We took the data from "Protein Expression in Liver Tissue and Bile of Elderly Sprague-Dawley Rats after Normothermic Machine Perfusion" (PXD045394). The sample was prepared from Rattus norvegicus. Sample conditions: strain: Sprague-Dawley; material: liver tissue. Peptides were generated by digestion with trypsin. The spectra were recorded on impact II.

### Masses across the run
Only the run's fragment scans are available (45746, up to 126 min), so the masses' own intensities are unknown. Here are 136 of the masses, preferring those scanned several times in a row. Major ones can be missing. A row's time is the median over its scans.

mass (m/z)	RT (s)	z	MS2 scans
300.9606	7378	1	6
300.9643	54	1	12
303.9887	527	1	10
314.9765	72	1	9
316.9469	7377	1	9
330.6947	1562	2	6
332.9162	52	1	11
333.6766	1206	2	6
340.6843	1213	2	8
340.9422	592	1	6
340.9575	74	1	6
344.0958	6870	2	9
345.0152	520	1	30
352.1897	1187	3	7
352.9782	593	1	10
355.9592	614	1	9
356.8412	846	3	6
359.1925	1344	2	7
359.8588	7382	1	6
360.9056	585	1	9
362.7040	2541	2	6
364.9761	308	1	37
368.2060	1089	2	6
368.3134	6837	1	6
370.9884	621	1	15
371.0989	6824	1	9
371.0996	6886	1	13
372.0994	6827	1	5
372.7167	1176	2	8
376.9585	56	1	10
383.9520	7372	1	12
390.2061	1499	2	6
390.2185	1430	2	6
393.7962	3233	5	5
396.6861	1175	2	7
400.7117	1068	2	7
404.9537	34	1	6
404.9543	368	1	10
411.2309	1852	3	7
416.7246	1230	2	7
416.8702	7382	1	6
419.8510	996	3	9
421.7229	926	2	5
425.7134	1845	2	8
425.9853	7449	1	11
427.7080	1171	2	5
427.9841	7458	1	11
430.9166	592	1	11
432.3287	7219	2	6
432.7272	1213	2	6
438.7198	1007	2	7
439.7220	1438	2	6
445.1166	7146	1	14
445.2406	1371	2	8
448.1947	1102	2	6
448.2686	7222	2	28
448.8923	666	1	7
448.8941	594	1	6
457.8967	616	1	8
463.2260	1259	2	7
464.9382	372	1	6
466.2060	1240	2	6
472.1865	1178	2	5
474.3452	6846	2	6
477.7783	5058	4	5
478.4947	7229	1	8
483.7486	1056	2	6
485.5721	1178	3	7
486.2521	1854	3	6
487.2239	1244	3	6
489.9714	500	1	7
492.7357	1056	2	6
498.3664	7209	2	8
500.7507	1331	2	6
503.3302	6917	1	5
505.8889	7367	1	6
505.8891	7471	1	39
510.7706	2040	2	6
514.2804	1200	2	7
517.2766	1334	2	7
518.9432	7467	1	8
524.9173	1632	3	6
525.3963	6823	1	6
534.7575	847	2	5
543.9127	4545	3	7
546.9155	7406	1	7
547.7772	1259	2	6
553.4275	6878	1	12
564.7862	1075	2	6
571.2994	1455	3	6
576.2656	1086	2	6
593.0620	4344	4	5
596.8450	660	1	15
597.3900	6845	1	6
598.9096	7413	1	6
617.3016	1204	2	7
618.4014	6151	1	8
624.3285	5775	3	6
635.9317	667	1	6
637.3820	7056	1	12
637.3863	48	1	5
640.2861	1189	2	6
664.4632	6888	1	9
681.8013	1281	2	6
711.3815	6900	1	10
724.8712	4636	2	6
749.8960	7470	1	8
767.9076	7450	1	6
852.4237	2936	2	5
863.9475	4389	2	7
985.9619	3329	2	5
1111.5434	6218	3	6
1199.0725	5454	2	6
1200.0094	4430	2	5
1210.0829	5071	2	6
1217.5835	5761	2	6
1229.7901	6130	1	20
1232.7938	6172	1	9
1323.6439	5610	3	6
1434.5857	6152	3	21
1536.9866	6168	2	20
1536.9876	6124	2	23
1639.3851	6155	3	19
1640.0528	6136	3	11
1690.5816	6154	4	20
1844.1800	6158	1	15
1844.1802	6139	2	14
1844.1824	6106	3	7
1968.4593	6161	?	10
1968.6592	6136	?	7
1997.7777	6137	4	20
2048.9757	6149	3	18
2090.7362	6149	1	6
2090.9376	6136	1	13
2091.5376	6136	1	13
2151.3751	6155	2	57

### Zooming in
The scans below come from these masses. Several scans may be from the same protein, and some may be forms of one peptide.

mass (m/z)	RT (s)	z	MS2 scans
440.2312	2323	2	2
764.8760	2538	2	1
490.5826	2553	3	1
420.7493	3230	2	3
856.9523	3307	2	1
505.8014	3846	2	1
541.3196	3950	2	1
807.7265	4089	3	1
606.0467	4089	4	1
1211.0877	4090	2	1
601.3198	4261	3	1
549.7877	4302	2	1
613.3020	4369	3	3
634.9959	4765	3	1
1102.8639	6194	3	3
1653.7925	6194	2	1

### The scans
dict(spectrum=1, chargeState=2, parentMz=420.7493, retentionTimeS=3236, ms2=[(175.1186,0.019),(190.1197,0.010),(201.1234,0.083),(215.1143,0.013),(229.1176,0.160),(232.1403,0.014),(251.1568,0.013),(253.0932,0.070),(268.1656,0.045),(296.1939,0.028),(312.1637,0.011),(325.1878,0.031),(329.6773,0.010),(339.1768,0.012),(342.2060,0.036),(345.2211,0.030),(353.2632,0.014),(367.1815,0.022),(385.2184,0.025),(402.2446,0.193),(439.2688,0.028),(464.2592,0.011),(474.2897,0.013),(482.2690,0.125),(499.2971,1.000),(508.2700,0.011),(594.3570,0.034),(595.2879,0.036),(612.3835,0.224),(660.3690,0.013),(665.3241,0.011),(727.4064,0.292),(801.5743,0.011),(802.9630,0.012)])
Possible identities:
1. IDLPGLGR (0.99)
From: Putative protein-lysine deacylase ABHD14B (Abhd14b, Q6DGG1)
Fragment matches:
175.1186 → y1
201.1234 → a2
215.1143 → y2-NH3
229.1176 → b2
232.1403 → y2
268.1656 → int. LPG
325.1878 → int. PGLG
342.2060 → b3
345.2211 → y3
385.2184 → y4-NH3
402.2446 → y4
482.2690 → y5-NH3
499.2971 → y5
612.3835 → y6
727.4064 → y7

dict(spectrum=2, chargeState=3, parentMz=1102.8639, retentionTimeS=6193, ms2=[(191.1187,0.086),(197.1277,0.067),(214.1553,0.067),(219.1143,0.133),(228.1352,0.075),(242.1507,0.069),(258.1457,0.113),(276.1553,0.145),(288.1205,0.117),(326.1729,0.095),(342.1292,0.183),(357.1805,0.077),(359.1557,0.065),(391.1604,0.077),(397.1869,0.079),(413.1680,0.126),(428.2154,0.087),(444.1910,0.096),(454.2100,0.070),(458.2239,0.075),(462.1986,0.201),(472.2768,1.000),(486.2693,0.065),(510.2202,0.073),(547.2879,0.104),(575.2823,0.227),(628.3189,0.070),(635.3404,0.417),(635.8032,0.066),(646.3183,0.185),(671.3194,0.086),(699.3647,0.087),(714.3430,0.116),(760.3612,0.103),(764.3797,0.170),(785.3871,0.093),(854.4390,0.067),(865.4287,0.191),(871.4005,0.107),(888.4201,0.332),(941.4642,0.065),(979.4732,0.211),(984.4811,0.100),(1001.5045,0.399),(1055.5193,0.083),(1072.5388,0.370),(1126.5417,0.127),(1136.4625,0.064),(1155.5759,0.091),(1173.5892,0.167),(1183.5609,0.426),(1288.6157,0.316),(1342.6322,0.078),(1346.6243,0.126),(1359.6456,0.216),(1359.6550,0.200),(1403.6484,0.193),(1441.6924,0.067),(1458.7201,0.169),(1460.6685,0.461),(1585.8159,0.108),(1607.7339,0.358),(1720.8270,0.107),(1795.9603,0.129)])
Possible identities:
1. AFAGDIANQLATDAVQIFGGYGFNTEYPVEK (0.99)
From: Medium-chain specific acyl-CoA dehydrogenase, mitochondrial (Acadm, P08503)
Fragment matches:
191.1187 → a2
197.1277 → int. PV
214.1553 → int. QL-CO
219.1143 → b2
228.1352 → int. VQ
242.1507 → int. QL
258.1457 → y2-H2O
276.1553 → y2
288.1205 → int. ATD
326.1729 → int. PVE
359.1557 → int. ATDA
391.1604 → int. FAGD
444.1910 → b5-H2O
462.1986 → b5
472.2768 → y4
547.2879 → a6
575.2823 → b6
635.3404 → y5
646.3183 → b7
760.3612 → b8
764.3797 → y6
865.4287 → y7
871.4005 → b9-NH3
888.4201 → b9
979.4732 → y8
984.4811 → b10-NH3
1001.5045 → b10
1055.5193 → b11-NH3
1072.5388 → b11
1126.5417 → y9
1155.5759 → b12-H2O
1173.5892 → b12
1183.5609 → y10
1288.6157 → b13
1342.6322 → b14-NH3
1346.6243 → y11
1359.6550 → b14
1403.6484 → y12
1441.6924 → b15-NH3
1458.7201 → b15
1460.6685 → y13
1607.7339 → y14
1720.8270 → y15

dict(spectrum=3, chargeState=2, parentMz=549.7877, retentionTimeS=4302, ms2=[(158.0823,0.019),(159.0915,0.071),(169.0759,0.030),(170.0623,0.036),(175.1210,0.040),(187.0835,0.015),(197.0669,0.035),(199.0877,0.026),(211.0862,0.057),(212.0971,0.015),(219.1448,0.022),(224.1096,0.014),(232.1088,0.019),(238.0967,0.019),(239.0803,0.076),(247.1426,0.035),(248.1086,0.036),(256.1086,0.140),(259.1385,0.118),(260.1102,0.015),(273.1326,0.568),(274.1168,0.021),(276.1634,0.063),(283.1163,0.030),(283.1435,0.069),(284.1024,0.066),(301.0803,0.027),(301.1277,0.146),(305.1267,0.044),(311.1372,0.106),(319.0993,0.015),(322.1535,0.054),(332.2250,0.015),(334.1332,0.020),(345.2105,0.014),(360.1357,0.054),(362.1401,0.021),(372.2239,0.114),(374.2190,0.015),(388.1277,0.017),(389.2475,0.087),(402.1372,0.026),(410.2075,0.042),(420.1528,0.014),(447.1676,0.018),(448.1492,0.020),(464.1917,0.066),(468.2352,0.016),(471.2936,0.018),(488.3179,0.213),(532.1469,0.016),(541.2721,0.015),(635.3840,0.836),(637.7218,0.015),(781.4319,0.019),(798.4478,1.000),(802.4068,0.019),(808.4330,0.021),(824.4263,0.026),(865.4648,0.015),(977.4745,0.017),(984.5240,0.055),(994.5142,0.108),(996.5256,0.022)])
Possible identities:
1. NWYFVLTR (0.99)
From: Medium-chain specific acyl-CoA dehydrogenase, mitochondrial (Acadm, P08503)
Fragment matches:
159.0915 → immonium W
175.1210 → y1
247.1426 → int. FV
259.1385 → y2-NH3
273.1326 → a2
276.1634 → y2
283.1163 → b2-H2O
283.1435 → int. YF-CO
284.1024 → b2-NH3
301.1277 → b2
311.1372 → int. YF
372.2239 → y3-NH3
389.2475 → y3
410.2075 → int. YFV
447.1676 → b3-NH3
464.1917 → b3
471.2936 → y4-NH3
488.3179 → y4
541.2721 → prec-NH3²⁺
635.3840 → y5
781.4319 → y6-NH3
798.4478 → y6
984.5240 → y7

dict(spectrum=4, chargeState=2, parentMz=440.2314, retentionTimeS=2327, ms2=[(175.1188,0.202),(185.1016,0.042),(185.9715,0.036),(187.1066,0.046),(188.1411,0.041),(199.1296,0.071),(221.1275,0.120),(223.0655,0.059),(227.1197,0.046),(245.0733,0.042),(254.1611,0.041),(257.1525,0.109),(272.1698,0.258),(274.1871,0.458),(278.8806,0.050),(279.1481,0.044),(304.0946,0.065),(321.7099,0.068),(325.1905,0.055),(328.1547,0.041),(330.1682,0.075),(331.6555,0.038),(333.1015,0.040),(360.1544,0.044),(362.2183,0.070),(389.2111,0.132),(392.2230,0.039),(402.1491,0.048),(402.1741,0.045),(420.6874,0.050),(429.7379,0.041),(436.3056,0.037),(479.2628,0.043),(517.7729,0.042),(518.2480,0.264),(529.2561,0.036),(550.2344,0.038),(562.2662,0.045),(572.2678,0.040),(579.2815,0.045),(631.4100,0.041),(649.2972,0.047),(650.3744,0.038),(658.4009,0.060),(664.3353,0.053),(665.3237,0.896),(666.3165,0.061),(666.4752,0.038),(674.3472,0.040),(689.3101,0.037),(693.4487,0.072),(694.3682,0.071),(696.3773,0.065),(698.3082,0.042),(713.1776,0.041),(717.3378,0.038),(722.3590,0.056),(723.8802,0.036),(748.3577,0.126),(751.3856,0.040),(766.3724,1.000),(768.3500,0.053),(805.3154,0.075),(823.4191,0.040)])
Possible identities:
1. ITFEDVR (0.99)
From: Medium-chain specific acyl-CoA dehydrogenase, mitochondrial (Acadm, P08503)
Fragment matches:
175.1188 → y1
274.1871 → y2
389.2111 → y3
665.3237 → y5
748.3577 → y6-H2O
766.3724 → y6

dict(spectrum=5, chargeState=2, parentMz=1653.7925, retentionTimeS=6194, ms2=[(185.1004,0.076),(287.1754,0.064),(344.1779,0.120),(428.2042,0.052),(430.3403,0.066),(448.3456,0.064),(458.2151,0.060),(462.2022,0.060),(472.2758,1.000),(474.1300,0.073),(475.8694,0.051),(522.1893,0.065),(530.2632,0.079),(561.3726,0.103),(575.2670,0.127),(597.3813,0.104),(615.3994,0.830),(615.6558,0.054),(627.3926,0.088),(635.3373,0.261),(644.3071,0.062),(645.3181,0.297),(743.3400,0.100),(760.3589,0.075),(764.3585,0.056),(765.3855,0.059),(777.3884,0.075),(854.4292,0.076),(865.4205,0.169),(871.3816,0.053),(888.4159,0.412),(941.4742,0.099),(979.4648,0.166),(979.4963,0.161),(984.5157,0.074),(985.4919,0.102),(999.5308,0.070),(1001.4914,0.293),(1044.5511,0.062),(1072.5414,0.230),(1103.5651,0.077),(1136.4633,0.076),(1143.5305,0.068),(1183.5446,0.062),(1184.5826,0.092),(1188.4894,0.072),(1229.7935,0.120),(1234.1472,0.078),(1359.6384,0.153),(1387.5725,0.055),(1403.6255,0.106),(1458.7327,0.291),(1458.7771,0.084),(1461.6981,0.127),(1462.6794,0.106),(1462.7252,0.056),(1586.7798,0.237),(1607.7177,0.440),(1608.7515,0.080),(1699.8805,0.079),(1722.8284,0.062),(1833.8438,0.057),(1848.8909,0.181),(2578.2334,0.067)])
The same neutral mass as scan 2, in a different charge state and at about the same time. The peaks in common include that scan's b15, y4, y5, y7, y8, y10, y12 and y14.
Possible identities:
1. AFAGDIANQLATDAVQIFGGYGFNTEYPVEK (0.99)
From: Medium-chain specific acyl-CoA dehydrogenase, mitochondrial (Acadm, P08503)
Fragment matches:
462.2022 → b5
472.2758 → y4
635.3373 → y5
743.3400 → b8-NH3
760.3589 → b8
865.4205 → y7
871.3816 → b9-NH3
888.4159 → b9
979.4648 → y8
1001.4914 → b10
1072.5414 → b11
1183.5446 → y10
1359.6384 → b14
1403.6255 → y12
1458.7327 → b15
1586.7798 → b16
1607.7177 → y14
1699.8805 → b17
1848.8909 → y16

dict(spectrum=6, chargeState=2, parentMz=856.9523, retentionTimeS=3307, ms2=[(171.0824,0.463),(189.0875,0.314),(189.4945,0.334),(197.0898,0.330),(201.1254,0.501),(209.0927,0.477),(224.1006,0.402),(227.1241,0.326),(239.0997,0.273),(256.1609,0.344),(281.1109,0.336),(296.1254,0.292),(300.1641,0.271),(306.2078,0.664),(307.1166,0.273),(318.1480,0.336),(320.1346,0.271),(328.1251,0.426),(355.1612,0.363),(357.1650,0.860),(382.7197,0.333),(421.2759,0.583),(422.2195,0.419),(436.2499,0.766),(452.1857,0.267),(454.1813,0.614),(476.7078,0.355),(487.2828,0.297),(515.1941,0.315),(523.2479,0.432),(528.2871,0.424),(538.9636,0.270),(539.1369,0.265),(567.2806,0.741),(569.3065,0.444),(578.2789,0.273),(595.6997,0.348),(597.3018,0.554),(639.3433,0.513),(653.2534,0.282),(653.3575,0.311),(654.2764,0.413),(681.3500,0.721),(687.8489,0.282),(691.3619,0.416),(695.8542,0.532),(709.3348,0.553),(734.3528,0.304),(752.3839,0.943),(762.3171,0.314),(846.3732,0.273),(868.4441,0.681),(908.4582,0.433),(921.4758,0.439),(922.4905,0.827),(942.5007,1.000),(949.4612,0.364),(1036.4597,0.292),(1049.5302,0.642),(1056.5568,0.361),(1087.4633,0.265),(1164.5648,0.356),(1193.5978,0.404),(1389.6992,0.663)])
Possible identities:
1. LPLPQNEVIADTSSTK (0.90)
From: Echinoderm microtubule-associated protein-like 4 (Eml4, A0A0G2K2Z0)
Fragment matches:
421.2759 → b4
422.2195 → y4
709.3348 → y7
921.4758 → y9
1164.5648 → y11

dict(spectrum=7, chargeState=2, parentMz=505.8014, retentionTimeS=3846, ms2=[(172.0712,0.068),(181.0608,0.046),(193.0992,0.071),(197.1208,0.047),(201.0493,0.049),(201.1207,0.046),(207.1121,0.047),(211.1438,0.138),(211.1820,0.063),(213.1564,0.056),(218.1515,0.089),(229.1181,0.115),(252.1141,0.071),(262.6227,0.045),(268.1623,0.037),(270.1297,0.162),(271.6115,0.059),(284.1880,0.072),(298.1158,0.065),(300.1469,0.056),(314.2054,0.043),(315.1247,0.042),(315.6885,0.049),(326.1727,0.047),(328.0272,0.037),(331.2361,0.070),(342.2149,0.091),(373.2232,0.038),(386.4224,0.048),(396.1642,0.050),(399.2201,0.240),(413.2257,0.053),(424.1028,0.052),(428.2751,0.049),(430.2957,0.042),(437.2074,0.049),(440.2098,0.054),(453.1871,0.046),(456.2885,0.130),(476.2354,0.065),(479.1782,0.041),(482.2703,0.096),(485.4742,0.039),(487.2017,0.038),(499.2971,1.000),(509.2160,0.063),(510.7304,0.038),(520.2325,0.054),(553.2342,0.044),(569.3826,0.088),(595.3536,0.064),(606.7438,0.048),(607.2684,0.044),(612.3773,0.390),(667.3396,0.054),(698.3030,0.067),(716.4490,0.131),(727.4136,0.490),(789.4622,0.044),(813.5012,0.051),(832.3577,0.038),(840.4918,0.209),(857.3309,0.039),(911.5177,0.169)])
Relative to scan 1, the neutral mass is about 170.10 Da heavier. The peaks in common include that scan's y5, y6 and y7. Moved by the same mass: that scan's b2 to 399.2201 (b4 here).
Possible identities:
1. VAIDLPGLGR (0.99)
From: Putative protein-lysine deacylase ABHD14B (Abhd14b, Q6DGG1)
Fragment matches:
201.1207 → int. ID-CO
211.1438 → int. LP
229.1181 → int. ID
268.1623 → int. LPG
399.2201 → b4
482.2703 → y5-NH3
499.2971 → y5
595.3536 → y6-NH3
612.3773 → y6
727.4136 → y7
840.4918 → y8
911.5177 → y9

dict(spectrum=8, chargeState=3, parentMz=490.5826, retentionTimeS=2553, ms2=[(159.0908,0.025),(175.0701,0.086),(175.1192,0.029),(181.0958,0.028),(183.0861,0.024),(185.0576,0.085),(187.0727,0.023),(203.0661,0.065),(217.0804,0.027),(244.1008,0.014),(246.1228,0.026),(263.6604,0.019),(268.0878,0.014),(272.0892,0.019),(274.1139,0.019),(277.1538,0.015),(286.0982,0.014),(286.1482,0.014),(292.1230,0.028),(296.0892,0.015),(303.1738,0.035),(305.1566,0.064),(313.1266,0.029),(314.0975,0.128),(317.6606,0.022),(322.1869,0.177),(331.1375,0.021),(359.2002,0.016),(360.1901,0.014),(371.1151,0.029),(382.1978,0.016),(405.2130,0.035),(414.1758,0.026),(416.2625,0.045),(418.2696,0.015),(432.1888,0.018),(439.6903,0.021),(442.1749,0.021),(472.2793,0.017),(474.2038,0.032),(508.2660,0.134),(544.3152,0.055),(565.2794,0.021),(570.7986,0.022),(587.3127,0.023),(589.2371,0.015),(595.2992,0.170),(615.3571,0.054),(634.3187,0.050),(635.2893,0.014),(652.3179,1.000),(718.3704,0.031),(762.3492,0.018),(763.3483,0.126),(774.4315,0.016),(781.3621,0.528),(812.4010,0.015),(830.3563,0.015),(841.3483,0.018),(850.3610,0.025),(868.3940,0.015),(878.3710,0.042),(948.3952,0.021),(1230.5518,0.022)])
Possible identities:
1. YQIYEGTAQIQR (0.85)
2. other (0.15)
From: Medium-chain specific acyl-CoA dehydrogenase, mitochondrial (Acadm, P08503)
Fragment matches:
175.1192 → y1
274.1139 → b2-H2O
286.1482 → y2-NH3
303.1738 → y2
405.2130 → b3
416.2625 → y3
544.3152 → y4
615.3571 → y5

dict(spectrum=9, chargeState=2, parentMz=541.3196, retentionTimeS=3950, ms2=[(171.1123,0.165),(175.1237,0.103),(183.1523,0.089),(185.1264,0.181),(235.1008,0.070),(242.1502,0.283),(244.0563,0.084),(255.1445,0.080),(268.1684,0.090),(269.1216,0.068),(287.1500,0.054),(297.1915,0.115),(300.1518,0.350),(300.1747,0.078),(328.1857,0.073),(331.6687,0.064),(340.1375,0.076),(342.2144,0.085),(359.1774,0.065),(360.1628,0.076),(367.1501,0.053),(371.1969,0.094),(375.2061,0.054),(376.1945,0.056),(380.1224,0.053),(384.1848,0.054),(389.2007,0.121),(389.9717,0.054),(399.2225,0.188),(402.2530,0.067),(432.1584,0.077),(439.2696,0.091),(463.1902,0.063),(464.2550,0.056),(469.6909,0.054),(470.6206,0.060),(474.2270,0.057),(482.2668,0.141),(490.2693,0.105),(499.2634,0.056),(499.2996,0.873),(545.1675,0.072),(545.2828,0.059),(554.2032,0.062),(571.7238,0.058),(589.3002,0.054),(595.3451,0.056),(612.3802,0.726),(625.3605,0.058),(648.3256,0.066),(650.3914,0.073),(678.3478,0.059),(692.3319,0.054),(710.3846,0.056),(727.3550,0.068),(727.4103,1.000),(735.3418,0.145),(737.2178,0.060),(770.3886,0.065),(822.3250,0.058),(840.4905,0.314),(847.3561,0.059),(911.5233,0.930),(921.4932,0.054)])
Relative to scan 7, the neutral mass is about 71.04 Da heavier. Shared peaks include scan 7's y5, y6, y7, y8 and y9.
Possible identities:
1. AVAIDLPGLGR (0.99)
From: Putative protein-lysine deacylase ABHD14B (Abhd14b, Q6DGG1)
Fragment matches:
171.1123 → b2
185.1264 → int. AI
242.1502 → b3
399.2225 → int. VAID
402.2530 → y4
482.2668 → y5-NH3
499.2996 → y5
595.3451 → y6-NH3
612.3802 → y6
710.3846 → y7-NH3
727.4103 → y7
840.4905 → y8
911.5233 → y9

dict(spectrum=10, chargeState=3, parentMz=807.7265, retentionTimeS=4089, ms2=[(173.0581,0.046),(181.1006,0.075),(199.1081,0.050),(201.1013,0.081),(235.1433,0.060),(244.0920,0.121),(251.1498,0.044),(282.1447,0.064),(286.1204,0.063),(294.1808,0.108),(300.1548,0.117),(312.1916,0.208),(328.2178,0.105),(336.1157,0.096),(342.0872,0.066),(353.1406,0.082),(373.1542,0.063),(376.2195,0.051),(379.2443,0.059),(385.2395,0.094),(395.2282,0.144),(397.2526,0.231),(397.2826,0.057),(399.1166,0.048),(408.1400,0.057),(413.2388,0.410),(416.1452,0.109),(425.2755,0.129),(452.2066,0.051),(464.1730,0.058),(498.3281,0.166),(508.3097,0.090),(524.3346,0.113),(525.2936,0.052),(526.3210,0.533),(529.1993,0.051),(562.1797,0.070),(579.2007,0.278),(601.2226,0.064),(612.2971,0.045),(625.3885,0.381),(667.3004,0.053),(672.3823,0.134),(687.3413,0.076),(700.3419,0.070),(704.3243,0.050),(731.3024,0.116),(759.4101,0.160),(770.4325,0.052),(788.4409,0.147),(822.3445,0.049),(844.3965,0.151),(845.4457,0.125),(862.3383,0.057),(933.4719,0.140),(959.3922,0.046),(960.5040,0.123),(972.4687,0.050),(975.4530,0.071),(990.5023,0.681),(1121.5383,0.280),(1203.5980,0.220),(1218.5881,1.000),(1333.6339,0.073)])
Possible identities:
1. TPTLIVYGDQDPMGSSSFQHLK (0.95)
From: Putative protein-lysine deacylase ABHD14B (Abhd14b, Q6DGG1)
Fragment matches:
181.1006 → b2-H2O
199.1081 → b2
244.0920 → int. DQ
251.1498 → int. HL
282.1447 → b3-H2O
286.1204 → int. PMG
294.1808 → int. PTL-H2O
300.1548 → b3
312.1916 → int. PTL
336.1157 → int. YGD
373.1542 → int. PMGS
376.2195 → int. IVY
379.2443 → y3-H2O
395.2282 → b4-H2O
397.2526 → y3
413.2388 → b4
425.2755 → int. PTLI
464.1730 → int. YGDQ
498.3281 → a5
508.3097 → b5-H2O
526.3210 → b5
625.3885 → b6
672.3823 → y5
759.4101 → y6
770.4325 → b7-H2O
788.4409 → b7
933.4719 → y8
960.5040 → b9
990.5023 → y9
1121.5383 → y10
1203.5980 → b11
1218.5881 → y11
1333.6339 → y12

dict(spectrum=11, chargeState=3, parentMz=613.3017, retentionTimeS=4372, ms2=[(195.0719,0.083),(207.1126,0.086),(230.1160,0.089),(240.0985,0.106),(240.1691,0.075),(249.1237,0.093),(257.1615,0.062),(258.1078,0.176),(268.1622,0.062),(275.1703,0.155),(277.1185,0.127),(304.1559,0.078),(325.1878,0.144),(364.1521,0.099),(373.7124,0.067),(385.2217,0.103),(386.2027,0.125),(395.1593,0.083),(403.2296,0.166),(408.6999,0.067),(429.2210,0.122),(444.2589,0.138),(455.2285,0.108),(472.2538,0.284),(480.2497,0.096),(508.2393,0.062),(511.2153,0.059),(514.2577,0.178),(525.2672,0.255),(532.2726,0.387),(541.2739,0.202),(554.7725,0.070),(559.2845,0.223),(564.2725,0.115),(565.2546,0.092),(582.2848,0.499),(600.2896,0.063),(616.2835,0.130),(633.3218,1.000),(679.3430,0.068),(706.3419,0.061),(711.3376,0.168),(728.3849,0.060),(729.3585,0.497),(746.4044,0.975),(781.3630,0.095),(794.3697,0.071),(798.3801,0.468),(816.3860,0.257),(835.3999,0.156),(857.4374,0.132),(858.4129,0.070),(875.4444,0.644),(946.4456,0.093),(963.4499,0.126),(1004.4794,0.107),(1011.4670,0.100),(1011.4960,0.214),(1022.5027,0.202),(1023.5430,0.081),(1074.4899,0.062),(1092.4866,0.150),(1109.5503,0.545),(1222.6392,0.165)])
Possible identities:
1. QEPGLGFSFELTEQQK (0.99)
From: Medium-chain specific acyl-CoA dehydrogenase, mitochondrial (Acadm, P08503)
Fragment matches:
230.1160 → a2
240.0985 → b2-H2O
249.1237 → int. FE-CO
257.1615 → y2-H2O
258.1078 → b2
275.1703 → y2
277.1185 → int. FE
325.1878 → int. PGLG
364.1521 → int. SFE
373.7124 → y6²⁺
385.2217 → y3-H2O
386.2027 → y3-NH3
395.1593 → b4-NH3
403.2296 → y3
429.2210 → y7-H2O²⁺
472.2538 → int. PGLGF
508.2393 → b5-NH3
511.2153 → int. FSFE
514.2577 → y4-H2O
525.2672 → b5
532.2726 → y4
559.2845 → int. PGLGFS
564.2725 → b6-H2O
565.2546 → b6-NH3
582.2848 → b6
616.2835 → y5-NH3
633.3218 → y5
711.3376 → b7-H2O
728.3849 → y6-H2O
729.3585 → b7
746.4044 → y6
798.3801 → b8-H2O
816.3860 → b8
857.4374 → y7-H2O
858.4129 → y7-NH3
875.4444 → y7
946.4456 → b9-NH3
963.4499 → b9
1022.5027 → y8
1074.4899 → b10-H2O
1092.4866 → b10
1109.5503 → y9

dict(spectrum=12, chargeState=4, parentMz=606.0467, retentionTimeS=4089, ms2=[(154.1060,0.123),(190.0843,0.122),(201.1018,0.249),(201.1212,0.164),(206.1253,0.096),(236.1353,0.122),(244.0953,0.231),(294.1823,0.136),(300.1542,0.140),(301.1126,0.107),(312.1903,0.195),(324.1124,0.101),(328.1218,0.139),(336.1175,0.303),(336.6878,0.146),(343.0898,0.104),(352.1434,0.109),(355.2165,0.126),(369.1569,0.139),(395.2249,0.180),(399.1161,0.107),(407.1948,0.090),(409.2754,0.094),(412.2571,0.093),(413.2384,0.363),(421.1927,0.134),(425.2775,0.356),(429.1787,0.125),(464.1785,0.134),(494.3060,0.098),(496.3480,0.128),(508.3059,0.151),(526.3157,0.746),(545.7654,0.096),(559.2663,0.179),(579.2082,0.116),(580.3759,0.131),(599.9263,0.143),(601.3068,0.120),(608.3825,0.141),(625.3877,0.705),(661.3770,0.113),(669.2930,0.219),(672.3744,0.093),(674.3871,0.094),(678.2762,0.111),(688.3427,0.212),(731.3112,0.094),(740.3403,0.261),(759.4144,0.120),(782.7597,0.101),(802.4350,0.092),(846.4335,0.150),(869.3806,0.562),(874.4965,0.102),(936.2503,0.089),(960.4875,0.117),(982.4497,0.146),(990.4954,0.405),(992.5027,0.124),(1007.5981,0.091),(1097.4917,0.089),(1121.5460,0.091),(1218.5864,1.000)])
Same neutral mass as scan 10, in a different charge state and at about the same time. The peaks in common include scan 10's b5, b6, b9, y5, y6, y9, y10 and y11.
Possible identities:
1. TPTLIVYGDQDPMGSSSFQHLK (0.99)
From: Putative protein-lysine deacylase ABHD14B (Abhd14b, Q6DGG1)
Fragment matches:
300.1542 → b3
301.1126 → int. GDQ
312.1903 → int. PTL
336.1175 → int. YGD
336.6878 → y5²⁺
395.2249 → b4-H2O
413.2384 → b4
464.1785 → int. YGDQ
508.3059 → b5-H2O
526.3157 → b5
625.3877 → b6
672.3744 → y5
759.4144 → y6
846.4335 → y7
960.4875 → b9
990.4954 → y9
1121.5460 → y10
1218.5864 → y11

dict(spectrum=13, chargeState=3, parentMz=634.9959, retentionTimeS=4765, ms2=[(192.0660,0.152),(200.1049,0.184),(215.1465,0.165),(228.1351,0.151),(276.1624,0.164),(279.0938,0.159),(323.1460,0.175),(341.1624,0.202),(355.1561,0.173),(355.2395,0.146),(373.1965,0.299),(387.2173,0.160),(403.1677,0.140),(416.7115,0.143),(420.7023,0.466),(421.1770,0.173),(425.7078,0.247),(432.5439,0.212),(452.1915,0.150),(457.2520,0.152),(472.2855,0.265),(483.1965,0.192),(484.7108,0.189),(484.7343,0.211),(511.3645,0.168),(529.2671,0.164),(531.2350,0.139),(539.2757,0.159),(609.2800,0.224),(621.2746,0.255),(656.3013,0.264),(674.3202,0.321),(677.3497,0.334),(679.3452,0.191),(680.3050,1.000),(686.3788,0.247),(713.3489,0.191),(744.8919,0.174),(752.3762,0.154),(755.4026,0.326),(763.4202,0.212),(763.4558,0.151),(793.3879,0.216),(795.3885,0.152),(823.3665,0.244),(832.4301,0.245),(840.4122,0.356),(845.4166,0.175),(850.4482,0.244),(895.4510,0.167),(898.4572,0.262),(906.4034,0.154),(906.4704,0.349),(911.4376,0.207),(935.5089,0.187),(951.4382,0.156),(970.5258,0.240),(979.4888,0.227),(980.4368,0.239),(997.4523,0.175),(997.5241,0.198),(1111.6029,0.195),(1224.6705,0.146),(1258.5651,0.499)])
Possible identities:
1. LVEHQGVSFLLAEMAMK (0.90)
From: Medium-chain specific acyl-CoA dehydrogenase, mitochondrial (Acadm, P08503)
Fragment matches:
323.1460 → int. HQG
373.1965 → b7-H2O²⁺
403.1677 → int. AEMA
416.7115 → b8-H2O²⁺
452.1915 → int. EHQG
609.2800 → y5
680.3050 → y6
763.4202 → b7
793.3879 → y7
832.4301 → b8-H2O
850.4482 → b8
895.4510 → y16²⁺
906.4704 → y8
979.4888 → b9-H2O
997.5241 → b9

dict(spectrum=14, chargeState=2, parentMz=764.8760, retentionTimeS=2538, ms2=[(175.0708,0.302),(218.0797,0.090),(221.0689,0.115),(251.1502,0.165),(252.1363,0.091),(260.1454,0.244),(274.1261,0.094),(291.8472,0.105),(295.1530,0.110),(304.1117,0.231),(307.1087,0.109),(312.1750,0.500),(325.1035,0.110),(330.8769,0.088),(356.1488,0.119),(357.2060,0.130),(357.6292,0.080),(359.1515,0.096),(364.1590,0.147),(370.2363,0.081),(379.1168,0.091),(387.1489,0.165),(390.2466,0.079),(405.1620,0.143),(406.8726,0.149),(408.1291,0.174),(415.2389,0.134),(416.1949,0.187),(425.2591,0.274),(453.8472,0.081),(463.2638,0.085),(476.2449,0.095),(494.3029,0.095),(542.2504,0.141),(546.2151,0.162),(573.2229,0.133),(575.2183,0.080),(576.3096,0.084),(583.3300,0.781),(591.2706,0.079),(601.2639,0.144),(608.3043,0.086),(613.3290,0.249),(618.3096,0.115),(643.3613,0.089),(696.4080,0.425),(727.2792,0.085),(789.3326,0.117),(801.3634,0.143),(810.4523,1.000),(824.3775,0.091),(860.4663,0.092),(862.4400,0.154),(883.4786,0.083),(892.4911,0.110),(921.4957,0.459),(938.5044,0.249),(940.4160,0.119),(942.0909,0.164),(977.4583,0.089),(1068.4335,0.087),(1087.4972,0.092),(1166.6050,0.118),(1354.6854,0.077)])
Possible identities:
1. SSETWQNLGTLHR (0.99)
From: Putative protein-lysine deacylase ABHD14B (Abhd14b, Q6DGG1)
Fragment matches:
175.0708 → b2
251.1502 → int. LH
295.1530 → y2-NH3
304.1117 → b3
312.1750 → y2
387.1489 → b4-H2O
405.1620 → b4
425.2591 → y3
573.2229 → b5-H2O
583.3300 → y5
613.3290 → y10²⁺
696.4080 → y6
810.4523 → y7
921.4957 → y8-NH3
938.5044 → y8
1354.6854 → y11

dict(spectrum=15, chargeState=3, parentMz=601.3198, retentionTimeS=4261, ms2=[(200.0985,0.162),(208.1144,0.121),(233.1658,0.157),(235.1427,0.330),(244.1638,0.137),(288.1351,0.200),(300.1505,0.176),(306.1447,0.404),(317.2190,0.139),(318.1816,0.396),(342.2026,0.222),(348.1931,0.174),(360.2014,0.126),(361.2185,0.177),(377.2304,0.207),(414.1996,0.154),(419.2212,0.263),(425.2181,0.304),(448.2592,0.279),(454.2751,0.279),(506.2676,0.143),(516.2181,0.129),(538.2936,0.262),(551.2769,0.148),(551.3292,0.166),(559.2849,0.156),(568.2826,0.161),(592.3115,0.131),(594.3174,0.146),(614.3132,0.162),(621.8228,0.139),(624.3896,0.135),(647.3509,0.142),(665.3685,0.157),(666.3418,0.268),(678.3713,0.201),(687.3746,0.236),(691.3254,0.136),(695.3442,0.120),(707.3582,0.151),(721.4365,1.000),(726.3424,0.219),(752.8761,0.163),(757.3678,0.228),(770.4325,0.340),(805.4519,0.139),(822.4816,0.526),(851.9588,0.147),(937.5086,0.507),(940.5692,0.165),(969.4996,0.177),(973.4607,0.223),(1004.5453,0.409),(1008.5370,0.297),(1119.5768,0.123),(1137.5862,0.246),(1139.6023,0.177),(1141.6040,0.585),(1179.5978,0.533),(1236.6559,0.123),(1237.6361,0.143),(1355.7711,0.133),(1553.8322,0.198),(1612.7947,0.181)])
Possible identities:
1. FTGFIVEADTPGIHIGK (0.99)
From: Medium-chain specific acyl-CoA dehydrogenase, mitochondrial (Acadm, P08503)
Fragment matches:
288.1351 → b3-H2O
306.1447 → b3
317.2190 → y3
318.1816 → int. GFI
342.2026 → int. IVE
361.2185 → y7²⁺
454.2751 → y4
624.3896 → y6
647.3509 → b6-H2O
665.3685 → b6
721.4365 → y7
805.4519 → y8-NH3
822.4816 → y8
937.5086 → y9
1008.5370 → y10
1119.5768 → y11-H2O
1137.5862 → y11
1236.6559 → y12
1553.8322 → y15

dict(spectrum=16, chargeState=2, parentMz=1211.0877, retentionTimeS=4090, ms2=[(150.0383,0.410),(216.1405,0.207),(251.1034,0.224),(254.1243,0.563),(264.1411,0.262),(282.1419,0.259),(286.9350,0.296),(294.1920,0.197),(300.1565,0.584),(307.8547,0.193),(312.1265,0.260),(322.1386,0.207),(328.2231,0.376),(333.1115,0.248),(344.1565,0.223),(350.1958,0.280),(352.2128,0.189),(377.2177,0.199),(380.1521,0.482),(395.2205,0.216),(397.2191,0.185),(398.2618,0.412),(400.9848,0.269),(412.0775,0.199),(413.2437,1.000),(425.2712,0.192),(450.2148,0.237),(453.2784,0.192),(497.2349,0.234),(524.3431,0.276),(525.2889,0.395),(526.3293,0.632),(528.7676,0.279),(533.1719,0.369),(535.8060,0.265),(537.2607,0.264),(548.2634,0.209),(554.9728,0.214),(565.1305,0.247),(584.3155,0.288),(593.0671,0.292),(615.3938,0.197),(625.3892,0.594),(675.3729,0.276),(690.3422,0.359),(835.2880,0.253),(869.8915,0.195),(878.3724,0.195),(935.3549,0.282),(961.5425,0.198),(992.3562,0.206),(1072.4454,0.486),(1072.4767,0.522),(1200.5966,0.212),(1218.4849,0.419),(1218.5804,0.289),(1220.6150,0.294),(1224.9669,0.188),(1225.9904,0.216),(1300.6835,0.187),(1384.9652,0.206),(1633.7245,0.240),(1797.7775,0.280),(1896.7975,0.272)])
The same neutral mass as scan 12, in a different charge state and at about the same time. The peaks in common include that scan's b3, b4, b6 and y11.
Possible identities:
1. TPTLIVYGDQDPMGSSSFQHLK (0.90)
From: Putative protein-lysine deacylase ABHD14B (Abhd14b, Q6DGG1)
Fragment matches:
282.1419 → b3-H2O
300.1565 → b3
322.1386 → int. SSF
328.2231 → int. TLI
413.2437 → b4
524.3431 → int. PTLIV
526.3293 → b5
625.3892 → b6
1072.4767 → b20-H2O²⁺
1200.5966 → y11-H2O
1218.5804 → y11
1633.7245 → y15

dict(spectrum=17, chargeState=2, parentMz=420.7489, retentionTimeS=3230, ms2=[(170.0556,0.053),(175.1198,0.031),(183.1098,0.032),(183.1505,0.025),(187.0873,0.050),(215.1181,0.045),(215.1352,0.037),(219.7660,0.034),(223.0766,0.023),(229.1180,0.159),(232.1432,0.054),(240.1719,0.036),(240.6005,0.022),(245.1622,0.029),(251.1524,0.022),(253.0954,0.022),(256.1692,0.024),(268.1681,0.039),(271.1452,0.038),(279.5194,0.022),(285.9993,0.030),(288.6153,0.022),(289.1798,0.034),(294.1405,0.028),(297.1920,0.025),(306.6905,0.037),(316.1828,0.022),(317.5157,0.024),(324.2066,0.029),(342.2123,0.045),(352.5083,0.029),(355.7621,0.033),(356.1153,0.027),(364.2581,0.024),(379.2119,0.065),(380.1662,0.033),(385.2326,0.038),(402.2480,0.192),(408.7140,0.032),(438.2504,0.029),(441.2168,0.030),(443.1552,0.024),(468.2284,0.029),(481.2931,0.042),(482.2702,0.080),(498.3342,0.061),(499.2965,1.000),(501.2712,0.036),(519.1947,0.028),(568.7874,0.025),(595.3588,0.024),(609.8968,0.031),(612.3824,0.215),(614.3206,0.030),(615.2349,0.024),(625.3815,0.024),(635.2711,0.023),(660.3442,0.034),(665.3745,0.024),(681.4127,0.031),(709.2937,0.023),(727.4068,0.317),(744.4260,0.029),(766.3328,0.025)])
Same precursor as scan 1 and at about the same time. The peaks in common include that scan's b2, y1, y2, y4, y5, y6 and y7.
Possible identities:
1. IDLPGLGR (0.99)
From: Putative protein-lysine deacylase ABHD14B (Abhd14b, Q6DGG1)
Fragment matches:
175.1198 → y1
215.1181 → y2-NH3
229.1180 → b2
232.1432 → y2
306.6905 → y6²⁺
402.2480 → y4
482.2702 → y5-NH3
499.2965 → y5
595.3588 → y6-NH3
612.3824 → y6
727.4068 → y7

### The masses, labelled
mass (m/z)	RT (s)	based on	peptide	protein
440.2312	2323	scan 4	ITFEDVR	Acadm
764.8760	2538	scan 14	SSETWQNLGTLHR	Abhd14b
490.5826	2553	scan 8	YQIYEGTAQIQR	Acadm
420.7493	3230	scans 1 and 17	IDLPGLGR	Abhd14b
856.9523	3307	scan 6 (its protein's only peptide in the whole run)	LPLPQNEVIADTSSTK	Eml4 (rests on one peptide)
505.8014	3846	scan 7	VAIDLPGLGR	Abhd14b
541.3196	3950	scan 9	AVAIDLPGLGR	Abhd14b
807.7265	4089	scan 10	TPTLIVYGDQDPMGSSSFQHLK	Abhd14b
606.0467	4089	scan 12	TPTLIVYGDQDPMGSSSFQHLK	Abhd14b
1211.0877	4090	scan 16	TPTLIVYGDQDPMGSSSFQHLK	Abhd14b
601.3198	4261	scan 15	FTGFIVEADTPGIHIGK	Acadm
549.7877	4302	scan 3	NWYFVLTR	Acadm
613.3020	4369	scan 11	QEPGLGFSFELTEQQK	Acadm
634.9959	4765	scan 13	LVEHQGVSFLLAEMAMK	Acadm
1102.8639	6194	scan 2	AFAGDIANQLATDAVQIFGGYGFNTEYPVEK	Acadm
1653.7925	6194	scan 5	AFAGDIANQLATDAVQIFGGYGFNTEYPVEK	Acadm

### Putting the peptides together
- Scans 1, 7, 9, 10, 12, 14, 16 and 17: 5 peptides of Putative protein-lysine deacylase ABHD14B (Abhd14b, Q6DGG1). These scans cover residues 44-56, 64-74 and 152-173 of its 210 residues.
- Scans 2, 3, 4, 5, 8, 11, 13 and 15: 7 peptides of Medium-chain specific acyl-CoA dehydrogenase, mitochondrial (Acadm, P08503). These scans cover residues 31-46, 199-206, 219-235, 250-256, 313-329, 359-389 and 397-408 of its 421 residues.